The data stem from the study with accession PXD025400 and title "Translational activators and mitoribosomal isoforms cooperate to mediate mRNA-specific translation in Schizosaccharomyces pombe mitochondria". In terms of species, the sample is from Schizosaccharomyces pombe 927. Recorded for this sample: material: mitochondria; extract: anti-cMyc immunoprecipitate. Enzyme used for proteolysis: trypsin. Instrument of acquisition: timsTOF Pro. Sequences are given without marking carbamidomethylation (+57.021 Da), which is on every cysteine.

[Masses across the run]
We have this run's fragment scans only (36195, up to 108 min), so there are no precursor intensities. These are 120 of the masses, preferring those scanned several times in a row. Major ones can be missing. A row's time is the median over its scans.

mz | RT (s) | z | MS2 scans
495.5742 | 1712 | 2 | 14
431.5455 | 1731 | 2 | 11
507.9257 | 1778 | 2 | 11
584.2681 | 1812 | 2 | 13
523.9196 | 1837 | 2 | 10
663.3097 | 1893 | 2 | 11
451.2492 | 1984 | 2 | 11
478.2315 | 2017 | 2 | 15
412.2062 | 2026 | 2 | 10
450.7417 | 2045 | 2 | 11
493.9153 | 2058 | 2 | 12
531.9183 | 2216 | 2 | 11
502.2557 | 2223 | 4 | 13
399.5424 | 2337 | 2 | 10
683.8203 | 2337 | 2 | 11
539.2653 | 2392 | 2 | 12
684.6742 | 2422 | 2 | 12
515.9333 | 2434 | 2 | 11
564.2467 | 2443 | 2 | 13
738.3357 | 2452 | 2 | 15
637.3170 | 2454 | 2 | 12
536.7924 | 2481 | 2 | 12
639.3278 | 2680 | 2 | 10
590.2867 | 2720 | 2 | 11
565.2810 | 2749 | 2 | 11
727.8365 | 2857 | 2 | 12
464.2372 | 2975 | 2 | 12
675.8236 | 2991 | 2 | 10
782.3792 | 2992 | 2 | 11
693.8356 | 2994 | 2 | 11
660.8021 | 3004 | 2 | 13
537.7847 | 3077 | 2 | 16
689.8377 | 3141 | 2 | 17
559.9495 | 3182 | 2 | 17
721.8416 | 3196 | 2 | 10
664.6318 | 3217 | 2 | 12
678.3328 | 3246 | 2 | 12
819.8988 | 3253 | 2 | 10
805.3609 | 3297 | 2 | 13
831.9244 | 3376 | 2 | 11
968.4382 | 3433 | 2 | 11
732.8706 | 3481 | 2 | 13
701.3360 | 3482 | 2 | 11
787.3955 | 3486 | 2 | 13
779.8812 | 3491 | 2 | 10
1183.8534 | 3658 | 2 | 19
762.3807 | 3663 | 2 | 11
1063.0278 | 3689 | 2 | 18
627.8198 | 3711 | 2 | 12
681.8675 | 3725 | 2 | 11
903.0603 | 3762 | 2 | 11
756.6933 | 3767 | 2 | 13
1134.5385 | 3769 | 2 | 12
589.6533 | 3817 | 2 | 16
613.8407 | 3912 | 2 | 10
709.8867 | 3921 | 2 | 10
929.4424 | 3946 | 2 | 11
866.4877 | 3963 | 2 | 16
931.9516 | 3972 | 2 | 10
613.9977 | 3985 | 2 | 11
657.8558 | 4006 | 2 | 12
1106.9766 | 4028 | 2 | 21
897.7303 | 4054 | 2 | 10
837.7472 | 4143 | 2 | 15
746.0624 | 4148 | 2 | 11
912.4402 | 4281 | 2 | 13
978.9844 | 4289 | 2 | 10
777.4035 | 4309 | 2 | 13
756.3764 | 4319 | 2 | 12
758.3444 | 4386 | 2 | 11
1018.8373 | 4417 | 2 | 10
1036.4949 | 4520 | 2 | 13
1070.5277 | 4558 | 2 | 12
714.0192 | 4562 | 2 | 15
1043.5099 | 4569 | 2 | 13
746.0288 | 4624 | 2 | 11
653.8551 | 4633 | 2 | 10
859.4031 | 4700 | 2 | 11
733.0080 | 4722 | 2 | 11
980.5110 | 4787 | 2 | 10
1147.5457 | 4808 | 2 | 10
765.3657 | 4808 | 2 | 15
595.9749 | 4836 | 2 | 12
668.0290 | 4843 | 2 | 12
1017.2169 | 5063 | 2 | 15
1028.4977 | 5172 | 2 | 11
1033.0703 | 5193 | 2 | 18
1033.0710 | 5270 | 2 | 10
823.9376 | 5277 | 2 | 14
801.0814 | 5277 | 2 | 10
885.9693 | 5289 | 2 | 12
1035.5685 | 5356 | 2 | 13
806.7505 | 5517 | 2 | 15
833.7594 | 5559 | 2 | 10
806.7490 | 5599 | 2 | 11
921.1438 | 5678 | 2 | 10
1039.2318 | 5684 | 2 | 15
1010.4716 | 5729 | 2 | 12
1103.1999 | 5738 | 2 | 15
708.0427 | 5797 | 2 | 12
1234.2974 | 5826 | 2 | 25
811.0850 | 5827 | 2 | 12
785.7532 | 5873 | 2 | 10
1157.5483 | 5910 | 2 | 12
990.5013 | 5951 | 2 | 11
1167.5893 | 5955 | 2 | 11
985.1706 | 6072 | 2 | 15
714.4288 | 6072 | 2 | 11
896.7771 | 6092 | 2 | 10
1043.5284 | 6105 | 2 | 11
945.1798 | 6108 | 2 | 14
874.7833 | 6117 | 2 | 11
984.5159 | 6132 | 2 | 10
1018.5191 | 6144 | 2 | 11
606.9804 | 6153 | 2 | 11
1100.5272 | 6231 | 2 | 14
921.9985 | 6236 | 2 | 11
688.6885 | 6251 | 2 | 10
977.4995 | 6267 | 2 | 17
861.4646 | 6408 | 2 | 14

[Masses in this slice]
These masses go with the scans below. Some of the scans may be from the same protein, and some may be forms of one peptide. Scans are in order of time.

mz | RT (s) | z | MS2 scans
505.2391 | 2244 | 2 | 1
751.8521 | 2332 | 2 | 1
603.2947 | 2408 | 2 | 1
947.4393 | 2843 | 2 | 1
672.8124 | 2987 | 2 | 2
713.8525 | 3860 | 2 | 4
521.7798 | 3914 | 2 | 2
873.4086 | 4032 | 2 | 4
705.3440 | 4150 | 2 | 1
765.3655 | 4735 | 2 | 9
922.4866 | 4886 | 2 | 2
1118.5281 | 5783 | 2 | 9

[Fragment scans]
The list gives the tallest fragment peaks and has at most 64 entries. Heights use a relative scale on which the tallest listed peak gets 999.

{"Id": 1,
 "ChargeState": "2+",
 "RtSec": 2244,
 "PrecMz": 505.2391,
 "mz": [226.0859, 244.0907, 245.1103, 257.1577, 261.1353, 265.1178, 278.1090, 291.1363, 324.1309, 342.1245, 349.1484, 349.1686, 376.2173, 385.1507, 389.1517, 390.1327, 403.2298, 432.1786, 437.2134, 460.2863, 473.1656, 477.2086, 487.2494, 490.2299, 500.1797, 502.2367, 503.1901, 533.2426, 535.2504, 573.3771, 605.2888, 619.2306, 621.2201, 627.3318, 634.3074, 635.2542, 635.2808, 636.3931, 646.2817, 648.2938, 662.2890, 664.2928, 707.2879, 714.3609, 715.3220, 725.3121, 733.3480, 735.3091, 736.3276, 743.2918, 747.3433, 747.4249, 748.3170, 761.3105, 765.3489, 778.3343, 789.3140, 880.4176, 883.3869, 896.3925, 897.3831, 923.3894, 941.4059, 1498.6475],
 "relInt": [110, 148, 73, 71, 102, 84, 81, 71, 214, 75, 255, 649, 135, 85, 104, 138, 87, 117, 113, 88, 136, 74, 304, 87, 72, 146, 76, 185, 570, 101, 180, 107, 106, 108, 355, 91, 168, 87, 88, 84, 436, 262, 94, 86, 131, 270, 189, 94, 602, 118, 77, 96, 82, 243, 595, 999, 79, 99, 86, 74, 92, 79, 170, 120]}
Ranked matches:
- LMMEETQK (prob. 0.99)
Explained peaks: y(3) (376.22) | y(4)-H2O (487.25) | y(5) (634.31) | b(6) (735.31) | y(6)-H2O (747.34) | y(6)-NH3 (748.32) | y(6) (765.35) | y(7) (896.39)

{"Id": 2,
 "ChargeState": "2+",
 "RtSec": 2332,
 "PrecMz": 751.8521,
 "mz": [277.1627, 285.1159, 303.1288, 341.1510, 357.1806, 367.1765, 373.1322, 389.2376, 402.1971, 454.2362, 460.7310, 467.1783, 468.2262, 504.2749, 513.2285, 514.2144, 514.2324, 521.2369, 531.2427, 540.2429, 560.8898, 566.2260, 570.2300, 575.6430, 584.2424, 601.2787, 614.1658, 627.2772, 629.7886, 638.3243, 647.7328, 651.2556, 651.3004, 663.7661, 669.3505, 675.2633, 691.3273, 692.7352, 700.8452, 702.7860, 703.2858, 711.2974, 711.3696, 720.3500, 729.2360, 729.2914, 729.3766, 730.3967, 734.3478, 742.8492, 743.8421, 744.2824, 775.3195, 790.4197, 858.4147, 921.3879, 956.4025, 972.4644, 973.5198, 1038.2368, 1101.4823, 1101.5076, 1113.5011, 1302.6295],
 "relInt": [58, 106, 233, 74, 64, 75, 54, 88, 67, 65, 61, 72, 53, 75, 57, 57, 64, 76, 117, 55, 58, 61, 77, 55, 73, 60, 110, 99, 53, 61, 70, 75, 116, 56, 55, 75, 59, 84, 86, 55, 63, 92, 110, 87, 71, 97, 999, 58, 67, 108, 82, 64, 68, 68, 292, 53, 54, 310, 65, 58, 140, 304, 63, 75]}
Ranked matches:
- SNTVENEPENIEK (prob. 0.99)
Explained peaks: b(3)-H2O (285.12) | b(3) (303.13) | int(ENE) (373.13) | y(3) (389.24) | b(4) (402.20) | b(5)-H2O (513.23) | b(5)-NH3 (514.21) | b(5) (531.24) | b(6)-H2O (627.28) | y(6)-H2O (711.37) | y(6) (729.38) | precursor-H2O^2 (742.85) | y(7) (858.41) | y(8) (972.46) | y(9) (1101.51)

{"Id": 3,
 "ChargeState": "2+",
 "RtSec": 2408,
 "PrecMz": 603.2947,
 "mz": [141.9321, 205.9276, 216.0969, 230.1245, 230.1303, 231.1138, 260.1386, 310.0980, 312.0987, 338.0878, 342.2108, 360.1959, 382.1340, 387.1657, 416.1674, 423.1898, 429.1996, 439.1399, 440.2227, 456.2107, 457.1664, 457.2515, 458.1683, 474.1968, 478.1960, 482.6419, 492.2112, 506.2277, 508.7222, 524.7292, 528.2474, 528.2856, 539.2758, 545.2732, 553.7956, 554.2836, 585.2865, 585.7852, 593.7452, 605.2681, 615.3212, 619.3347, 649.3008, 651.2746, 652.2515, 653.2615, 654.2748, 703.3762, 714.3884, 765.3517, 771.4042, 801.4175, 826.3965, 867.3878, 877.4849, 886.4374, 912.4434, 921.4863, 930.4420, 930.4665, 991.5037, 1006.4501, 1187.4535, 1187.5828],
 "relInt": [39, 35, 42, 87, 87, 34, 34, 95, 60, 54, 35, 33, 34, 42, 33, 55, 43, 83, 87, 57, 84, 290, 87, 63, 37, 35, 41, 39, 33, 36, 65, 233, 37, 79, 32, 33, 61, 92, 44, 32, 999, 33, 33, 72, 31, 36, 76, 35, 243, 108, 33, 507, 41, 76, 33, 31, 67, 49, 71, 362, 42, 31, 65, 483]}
Ranked matches:
- QFESVSAPANR (prob. 0.99)
Explained peaks: y(3) (360.20) | b(3)-H2O (387.17) | y(4)-NH3 (440.22) | y(4) (457.25) | b(4)-H2O (474.20) | b(4) (492.21) | y(5) (528.29) | y(10)^2 (539.28) | y(6) (615.32) | y(7) (714.39) | y(8) (801.42) | y(9)-H2O (912.44) | y(9) (930.47)

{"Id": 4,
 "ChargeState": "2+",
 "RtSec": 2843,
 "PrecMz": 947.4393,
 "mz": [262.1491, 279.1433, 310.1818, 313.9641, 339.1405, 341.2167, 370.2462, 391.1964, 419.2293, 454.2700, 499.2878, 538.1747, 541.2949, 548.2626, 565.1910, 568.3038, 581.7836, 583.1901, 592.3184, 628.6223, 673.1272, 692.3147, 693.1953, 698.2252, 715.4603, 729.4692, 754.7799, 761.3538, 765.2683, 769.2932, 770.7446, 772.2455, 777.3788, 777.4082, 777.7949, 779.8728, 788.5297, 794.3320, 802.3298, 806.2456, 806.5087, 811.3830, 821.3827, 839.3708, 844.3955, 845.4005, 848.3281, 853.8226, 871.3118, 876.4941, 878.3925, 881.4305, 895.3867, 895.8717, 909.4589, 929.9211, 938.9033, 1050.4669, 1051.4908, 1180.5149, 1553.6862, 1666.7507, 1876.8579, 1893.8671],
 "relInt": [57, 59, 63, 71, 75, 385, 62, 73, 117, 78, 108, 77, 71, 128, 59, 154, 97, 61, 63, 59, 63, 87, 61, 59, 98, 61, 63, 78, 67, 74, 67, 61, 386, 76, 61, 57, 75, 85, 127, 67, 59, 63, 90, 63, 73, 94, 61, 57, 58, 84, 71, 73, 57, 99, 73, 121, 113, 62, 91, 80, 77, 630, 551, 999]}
Ranked matches:
- NLLGTSEEDGTTQEANSK (prob. 0.90)
Explained peaks: b(3) (341.22) | y(4) (419.23) | b(5) (499.29) | y(5) (548.26) | b(6)-H2O (568.30) | y(7) (777.38) | b(8) (844.40) | y(10) (1050.47) | y(15) (1553.69) | y(16) (1666.75) | precursor (1893.87)

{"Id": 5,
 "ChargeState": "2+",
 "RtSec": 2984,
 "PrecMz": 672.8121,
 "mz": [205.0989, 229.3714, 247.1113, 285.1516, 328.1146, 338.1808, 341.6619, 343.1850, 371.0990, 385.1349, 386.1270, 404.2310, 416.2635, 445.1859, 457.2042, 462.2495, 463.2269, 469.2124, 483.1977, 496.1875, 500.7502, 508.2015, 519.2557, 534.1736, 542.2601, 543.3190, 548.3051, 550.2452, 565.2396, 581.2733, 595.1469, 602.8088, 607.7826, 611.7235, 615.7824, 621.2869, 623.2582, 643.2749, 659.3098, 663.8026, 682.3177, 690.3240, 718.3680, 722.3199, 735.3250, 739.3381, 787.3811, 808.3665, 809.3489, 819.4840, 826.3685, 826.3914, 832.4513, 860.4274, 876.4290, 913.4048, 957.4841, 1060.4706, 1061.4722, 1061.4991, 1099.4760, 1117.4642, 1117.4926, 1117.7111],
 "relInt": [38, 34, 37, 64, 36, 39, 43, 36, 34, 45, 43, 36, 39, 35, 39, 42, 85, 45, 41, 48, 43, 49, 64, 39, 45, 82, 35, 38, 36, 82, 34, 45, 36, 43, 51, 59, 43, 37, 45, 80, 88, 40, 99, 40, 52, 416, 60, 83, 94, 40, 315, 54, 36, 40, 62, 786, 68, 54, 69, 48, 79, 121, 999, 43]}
Ranked matches:
- NIGFSSGTNEYR (prob. 0.99)
Explained peaks: int(GF) (205.10) | b(3) (285.15) | y(2) (338.18) | y(8)^2 (457.20) | int(TNEY) (508.20) | b(5) (519.26) | y(10)-H2O^2 (550.25) | y(4) (581.27) | y(11)^2 (615.78) | precursor-H2O^2 (663.80) | y(5) (682.32) | y(6)-NH3 (722.32) | y(6) (739.34) | y(7)-H2O (808.37) | y(7)-NH3 (809.35) | y(7) (826.37) | y(8) (913.40) | y(9) (1060.47) | y(9) 13C (1061.47) | y(10)-H2O (1099.48) | y(10) (1117.49)

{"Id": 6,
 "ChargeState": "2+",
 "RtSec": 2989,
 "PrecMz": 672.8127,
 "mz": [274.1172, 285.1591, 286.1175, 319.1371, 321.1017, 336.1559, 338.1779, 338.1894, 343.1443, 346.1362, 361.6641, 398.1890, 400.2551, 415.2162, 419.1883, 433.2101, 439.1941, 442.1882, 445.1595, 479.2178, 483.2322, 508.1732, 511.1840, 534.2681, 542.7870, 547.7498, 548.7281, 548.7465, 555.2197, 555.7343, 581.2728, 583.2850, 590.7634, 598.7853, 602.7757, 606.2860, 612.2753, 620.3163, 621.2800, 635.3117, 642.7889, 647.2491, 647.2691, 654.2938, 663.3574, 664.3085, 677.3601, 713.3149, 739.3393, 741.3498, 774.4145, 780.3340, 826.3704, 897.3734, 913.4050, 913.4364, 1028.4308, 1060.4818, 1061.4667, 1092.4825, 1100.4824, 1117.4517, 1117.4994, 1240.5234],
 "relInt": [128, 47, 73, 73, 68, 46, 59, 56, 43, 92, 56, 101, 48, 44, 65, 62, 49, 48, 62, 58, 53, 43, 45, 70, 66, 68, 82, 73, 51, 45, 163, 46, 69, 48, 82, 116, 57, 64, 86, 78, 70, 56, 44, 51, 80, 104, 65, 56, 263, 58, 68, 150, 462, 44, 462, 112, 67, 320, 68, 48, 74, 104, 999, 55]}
The same precursor as scan 5 and at about the same time. Shared peaks include scan 5's b(3), y(2), y(4), y(6), y(7), y(8), y(9) and y(10).
Ranked matches:
- NIGFSSGTNEYR (prob. 0.99)
Explained peaks: b(3) (285.16) | y(2) (338.18) | y(6)-NH3^2 (361.66) | y(4) (581.27) | b(6) (606.29) | precursor-NH3^2 (664.31) | y(6) (739.34) | y(7) (826.37) | y(8) (913.41) | y(9) (1060.48) | y(10)-NH3 (1100.48) | y(10) (1117.50)

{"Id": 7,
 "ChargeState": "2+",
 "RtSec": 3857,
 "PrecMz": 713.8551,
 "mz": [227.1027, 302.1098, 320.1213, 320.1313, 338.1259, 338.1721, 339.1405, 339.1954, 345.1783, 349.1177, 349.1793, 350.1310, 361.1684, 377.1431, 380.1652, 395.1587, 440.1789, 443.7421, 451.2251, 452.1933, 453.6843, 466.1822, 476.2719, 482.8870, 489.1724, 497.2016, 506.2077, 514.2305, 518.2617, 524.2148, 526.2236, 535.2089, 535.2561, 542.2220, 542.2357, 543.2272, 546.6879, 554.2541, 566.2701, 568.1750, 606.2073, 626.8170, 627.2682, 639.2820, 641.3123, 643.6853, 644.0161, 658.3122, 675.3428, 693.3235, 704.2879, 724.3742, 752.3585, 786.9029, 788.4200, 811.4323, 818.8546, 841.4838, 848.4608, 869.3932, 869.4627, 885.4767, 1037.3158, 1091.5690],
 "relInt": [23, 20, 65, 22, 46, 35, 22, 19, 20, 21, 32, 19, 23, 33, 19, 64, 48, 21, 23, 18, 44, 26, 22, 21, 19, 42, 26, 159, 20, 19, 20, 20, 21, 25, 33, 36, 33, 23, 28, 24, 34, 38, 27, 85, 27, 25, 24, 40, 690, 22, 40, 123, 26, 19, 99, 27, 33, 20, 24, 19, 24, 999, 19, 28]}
Ranked matches:
- SSYGFPIPQTSSR (prob. 0.99)
Explained peaks: b(3)-H2O (320.12) | y(6)^2 (338.17) | y(3) (349.18) | b(4)-H2O (377.14) | b(4) (395.16) | a(5) (514.23) | b(5)-H2O (524.21) | b(5) (542.22) | y(11)^2 (626.82) | b(6) (639.28) | y(6)-NH3 (658.31) | y(6) (675.34) | b(7) (752.36) | y(7) (788.42) | y(8) (885.48)

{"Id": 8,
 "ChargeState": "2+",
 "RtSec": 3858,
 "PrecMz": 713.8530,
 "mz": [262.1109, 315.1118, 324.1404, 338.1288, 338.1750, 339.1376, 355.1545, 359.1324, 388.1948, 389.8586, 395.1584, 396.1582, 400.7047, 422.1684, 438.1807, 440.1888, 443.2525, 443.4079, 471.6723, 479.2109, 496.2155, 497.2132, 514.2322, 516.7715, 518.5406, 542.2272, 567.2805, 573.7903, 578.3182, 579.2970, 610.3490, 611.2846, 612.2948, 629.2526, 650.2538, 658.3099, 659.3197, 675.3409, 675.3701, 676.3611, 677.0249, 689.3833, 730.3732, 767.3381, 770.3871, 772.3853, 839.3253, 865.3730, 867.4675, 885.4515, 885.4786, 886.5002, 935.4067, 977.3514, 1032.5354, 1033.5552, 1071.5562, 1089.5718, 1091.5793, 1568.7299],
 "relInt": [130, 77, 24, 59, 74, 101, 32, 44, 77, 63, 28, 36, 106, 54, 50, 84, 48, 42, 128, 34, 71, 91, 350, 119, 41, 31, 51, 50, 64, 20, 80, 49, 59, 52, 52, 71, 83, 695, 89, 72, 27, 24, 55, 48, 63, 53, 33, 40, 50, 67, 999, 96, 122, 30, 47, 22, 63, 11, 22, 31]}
The same precursor as scan 7 and at about the same time. Shared peaks include that scan's b(4), b(5), y(6), y(6)^2 and y(8).
Ranked matches:
- SSYGFPIPQTSSR (prob. 0.90)
Explained peaks: b(3) (338.13) | y(6)^2 (338.18) | b(4) (395.16) | a(5) (514.23) | y(9)^2 (516.77) | b(5) (542.23) | y(6)-NH3 (658.31) | y(6) (675.34) | y(8)-H2O (867.47) | y(8) (885.48) | y(9) (1032.54) | y(10)-H2O (1071.56) | y(10) (1089.57)

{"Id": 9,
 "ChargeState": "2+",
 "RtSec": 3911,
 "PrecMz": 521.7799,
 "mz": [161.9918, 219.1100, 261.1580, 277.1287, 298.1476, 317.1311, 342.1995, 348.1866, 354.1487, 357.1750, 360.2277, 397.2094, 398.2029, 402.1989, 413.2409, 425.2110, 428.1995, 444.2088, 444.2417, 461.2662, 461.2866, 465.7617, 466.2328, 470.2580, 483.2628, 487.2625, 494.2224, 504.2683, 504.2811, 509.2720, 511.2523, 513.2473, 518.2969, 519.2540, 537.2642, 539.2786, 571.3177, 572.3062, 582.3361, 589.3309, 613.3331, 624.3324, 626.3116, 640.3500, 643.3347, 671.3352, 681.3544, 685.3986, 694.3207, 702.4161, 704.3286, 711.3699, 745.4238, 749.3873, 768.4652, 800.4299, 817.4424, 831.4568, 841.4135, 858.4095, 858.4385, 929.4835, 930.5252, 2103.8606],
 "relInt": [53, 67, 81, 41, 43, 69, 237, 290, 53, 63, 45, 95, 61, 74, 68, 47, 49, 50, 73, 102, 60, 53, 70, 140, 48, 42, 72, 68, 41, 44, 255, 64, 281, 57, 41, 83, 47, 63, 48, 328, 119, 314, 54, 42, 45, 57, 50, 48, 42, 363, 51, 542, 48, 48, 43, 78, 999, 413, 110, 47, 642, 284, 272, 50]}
Ranked matches:
- LAFSLNSYK (prob. 0.99)
Explained peaks: y(3) (397.21) | int(SLNS) (402.20) | y(4)-NH3 (494.22) | y(4) (511.25) | y(5) (624.33) | y(6) (711.37) | y(7)-NH3 (841.41) | y(7) (858.44) | y(8) (929.48)
Probable second peptide in the scan: IIDLAGLSNK, 2+, precursor 522.31. Ions: y(2) (261.16) | y(3) (348.19) | y(5) (518.30) | y(6) (589.33) | y(7) (702.42) | y(8) (817.44) | y(9) (930.53)

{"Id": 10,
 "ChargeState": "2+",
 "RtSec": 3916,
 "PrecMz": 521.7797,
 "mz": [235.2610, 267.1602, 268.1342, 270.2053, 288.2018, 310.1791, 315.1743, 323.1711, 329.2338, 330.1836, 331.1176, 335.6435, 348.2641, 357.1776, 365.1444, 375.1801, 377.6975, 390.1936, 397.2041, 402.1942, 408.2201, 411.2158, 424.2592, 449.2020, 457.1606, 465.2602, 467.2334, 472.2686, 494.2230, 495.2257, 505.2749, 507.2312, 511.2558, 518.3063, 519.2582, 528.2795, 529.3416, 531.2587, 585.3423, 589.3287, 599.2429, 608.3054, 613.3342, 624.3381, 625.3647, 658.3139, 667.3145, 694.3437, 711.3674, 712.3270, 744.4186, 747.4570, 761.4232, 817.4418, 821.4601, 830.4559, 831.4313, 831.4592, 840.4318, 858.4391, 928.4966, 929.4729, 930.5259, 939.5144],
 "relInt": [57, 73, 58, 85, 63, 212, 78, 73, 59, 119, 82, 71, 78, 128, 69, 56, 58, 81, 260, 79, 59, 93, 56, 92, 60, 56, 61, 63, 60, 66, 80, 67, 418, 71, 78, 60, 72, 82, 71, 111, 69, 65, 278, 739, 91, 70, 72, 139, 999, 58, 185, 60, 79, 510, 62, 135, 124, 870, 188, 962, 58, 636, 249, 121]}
The same precursor as scan 9 and at about the same time. Recurring here: scan 9's y(3), y(4), y(5), y(6), y(7) and y(8).
Ranked matches:
- LAFSLNSYK (prob. 0.99)
Explained peaks: y(2) (310.18) | int(NSY) (365.14) | y(3) (397.20) | y(4)-NH3 (494.22) | y(4) (511.26) | y(5) (624.34) | y(6)-NH3 (694.34) | y(6) (711.37) | y(7)-H2O (840.43) | y(7) (858.44) | y(8) (929.47)

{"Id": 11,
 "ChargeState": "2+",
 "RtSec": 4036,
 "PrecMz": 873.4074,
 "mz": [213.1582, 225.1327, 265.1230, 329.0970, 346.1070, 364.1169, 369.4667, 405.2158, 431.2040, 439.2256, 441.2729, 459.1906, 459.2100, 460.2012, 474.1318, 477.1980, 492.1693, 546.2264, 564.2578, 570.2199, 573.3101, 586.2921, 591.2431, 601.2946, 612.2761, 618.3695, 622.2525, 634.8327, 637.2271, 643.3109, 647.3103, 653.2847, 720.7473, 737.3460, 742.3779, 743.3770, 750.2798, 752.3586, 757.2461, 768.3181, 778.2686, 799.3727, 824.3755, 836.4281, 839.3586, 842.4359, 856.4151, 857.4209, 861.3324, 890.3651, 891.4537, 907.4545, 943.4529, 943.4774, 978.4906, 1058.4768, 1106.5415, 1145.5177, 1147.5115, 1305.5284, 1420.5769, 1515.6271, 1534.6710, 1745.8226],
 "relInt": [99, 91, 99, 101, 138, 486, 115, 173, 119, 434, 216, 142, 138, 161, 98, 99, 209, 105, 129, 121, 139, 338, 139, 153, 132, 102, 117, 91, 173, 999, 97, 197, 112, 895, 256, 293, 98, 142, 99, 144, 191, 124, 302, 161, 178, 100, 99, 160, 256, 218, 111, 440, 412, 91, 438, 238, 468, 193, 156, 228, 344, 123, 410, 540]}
Ranked matches:
- VILDCSDSNVGFYEK (prob. 0.99)
Explained peaks: b(2) (213.16) | y(3) (439.23) | b(4) (441.27) | y(10)-H2O^2 (564.26) | a(5) (573.31) | y(4) (586.29) | b(5) (601.29) | y(5) (643.31) | y(11)^2 (653.28) | y(6) (742.38) | y(7) (856.42) | y(8) (943.45) | y(9) (1058.48) | y(10) (1145.52) | y(11) (1305.53) | y(12) (1420.58) | y(13)-H2O (1515.63)
Probable second peptide in the scan: ESM[Oxidation]IYQAAVFNDDVK, 2+, precursor 873.41. Ions: b(3) (364.12) | y(6) (737.35) | b(7) (839.36) | y(8) (907.45) | y(9) (978.49)

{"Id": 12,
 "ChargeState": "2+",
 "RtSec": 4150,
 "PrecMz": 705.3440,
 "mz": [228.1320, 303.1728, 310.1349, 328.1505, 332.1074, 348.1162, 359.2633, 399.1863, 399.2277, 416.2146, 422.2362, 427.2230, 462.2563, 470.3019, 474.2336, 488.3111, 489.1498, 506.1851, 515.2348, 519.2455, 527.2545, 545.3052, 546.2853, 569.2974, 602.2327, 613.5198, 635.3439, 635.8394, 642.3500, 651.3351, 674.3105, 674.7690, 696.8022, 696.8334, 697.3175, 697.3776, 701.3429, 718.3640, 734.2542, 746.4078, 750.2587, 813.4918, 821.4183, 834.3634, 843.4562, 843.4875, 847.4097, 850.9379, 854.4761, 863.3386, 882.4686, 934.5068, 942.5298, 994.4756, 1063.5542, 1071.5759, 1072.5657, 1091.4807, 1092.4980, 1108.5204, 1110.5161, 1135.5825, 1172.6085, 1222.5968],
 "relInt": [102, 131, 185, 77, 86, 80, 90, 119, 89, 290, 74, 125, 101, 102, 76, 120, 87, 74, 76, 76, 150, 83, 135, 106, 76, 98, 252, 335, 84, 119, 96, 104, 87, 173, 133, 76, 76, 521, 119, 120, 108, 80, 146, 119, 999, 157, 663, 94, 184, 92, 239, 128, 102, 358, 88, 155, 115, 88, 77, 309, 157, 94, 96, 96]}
Ranked matches:
- TSLNFEDDELVK (prob. 0.99)
Explained peaks: y(3) (359.26) | b(4)-NH3 (399.19) | b(4) (416.21) | y(4)-H2O (470.30) | y(4) (488.31) | int(EDDE) (489.15) | b(6)-H2O (674.31) | precursor-NH3^2 (696.83) | y(6)-NH3 (701.34) | y(6) (718.36) | y(7) (847.41) | y(8) (994.48) | y(9)-NH3 (1091.48) | y(9) (1108.52)

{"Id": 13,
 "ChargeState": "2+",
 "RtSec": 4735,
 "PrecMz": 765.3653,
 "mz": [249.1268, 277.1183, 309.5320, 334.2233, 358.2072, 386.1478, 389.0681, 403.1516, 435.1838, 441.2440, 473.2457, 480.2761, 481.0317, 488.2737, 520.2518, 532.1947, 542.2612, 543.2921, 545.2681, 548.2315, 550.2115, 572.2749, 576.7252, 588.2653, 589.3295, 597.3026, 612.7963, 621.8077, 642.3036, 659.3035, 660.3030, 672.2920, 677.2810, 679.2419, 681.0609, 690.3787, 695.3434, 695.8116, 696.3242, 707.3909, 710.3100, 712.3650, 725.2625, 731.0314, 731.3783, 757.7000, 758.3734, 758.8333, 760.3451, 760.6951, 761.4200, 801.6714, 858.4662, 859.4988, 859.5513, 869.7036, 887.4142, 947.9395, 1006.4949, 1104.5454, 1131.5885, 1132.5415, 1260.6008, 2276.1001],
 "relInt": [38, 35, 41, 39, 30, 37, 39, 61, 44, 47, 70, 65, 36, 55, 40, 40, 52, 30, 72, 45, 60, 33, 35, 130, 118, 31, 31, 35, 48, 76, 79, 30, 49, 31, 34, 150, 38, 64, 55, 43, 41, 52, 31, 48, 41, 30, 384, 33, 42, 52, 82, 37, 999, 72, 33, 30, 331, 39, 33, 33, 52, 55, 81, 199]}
Ranked matches: no reliable match

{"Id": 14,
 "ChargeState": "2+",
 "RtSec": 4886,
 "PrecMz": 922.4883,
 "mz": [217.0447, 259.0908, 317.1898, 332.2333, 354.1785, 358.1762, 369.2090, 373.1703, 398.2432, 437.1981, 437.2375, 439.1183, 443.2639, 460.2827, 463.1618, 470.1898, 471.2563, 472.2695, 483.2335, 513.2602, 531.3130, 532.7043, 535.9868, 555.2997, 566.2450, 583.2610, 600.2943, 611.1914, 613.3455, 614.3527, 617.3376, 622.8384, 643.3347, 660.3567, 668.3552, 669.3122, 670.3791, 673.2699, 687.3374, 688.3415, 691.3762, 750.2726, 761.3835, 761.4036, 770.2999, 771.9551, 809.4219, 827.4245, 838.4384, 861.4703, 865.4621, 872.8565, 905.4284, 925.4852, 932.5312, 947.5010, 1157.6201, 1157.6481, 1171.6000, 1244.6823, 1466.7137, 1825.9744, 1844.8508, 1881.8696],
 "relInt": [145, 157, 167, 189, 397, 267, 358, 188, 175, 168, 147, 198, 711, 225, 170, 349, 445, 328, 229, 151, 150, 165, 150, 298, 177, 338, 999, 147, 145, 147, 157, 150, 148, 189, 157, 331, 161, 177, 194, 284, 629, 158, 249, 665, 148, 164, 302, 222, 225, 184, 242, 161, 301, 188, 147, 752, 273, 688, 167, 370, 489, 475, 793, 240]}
Ranked matches:
- NLSGVESPISVTAEELAK (prob. 0.90)
Explained peaks: b(4)-H2O (354.18) | int(SGVE) (373.17) | a(5) (443.26) | y(4) (460.28) | b(5) (471.26) | b(6)-NH3 (583.26) | b(6) (600.29) | y(12)^2 (622.84) | y(6)-NH3 (643.33) | y(6) (660.36) | b(7)-H2O (669.31) | b(7) (687.34) | y(7) (761.40) | y(17)^2 (865.46) | y(9) (947.50) | y(11) (1157.65) | y(12) (1244.68)

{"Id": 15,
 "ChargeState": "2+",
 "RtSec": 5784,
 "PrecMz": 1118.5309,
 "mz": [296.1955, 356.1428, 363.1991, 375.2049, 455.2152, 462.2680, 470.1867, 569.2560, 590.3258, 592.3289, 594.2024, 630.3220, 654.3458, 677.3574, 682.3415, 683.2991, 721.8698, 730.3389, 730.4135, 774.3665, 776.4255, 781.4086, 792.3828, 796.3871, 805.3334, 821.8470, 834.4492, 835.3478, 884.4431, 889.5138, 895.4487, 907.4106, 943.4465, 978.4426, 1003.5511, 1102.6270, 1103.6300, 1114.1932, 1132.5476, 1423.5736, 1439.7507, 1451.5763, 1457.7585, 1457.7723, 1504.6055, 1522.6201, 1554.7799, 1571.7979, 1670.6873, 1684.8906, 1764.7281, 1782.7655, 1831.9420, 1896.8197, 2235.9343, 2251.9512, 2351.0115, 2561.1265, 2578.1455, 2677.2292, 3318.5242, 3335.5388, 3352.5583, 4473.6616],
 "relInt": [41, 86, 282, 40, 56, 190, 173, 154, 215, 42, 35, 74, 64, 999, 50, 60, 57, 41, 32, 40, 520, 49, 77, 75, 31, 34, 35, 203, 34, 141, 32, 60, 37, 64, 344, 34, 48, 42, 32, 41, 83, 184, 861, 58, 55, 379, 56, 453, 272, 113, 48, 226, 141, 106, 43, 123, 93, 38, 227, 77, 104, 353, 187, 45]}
Ranked matches: no reliable match

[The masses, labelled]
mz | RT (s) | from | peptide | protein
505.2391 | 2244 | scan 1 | LMMEETQK | SPBC1683.01
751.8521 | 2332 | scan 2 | SNTVENEPENIEK | SPBC1683.01
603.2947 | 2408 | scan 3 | QFESVSAPANR | SPBC1683.01
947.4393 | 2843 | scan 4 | NLLGTSEEDGTTQEANSK | SPCC330.03c
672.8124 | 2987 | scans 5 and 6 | NIGFSSGTNEYR | SPBC1683.01
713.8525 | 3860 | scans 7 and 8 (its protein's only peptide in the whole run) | SSYGFPIPQTSSR | SPBC13E7.11 (rests on one peptide)
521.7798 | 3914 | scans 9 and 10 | LAFSLNSYK | gna1
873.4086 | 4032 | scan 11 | VILDCSDSNVGFYEK | gna1
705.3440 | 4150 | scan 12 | TSLNFEDDELVK | SPBC1683.01
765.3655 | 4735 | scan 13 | no label | -
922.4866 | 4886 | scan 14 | NLSGVESPISVTAEELAK | SPCC330.03c
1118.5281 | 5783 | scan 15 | no label | -

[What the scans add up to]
- Scans 1, 2, 3, 5, 6 and 12: 5 peptides of Putative inorganic phosphate transporter C1683.01 (SPBC1683.01, Q9P6J9). These scans cover residues 253-260, 277-288, 310-333 and 376-387 of its 573 residues.
- Scans 4 and 14: 2 peptides of Uncharacterized heme-binding protein C330.03c (SPCC330.03c, O74875). These scans cover residues 7-24 and 62-79 of its 145 residues.
- Scans 9, 10 and 11: 2 peptides of Glucosamine 6-phosphate N-acetyltransferase (gna1, O13738). These scans cover residues 69-92 of its 111 residues.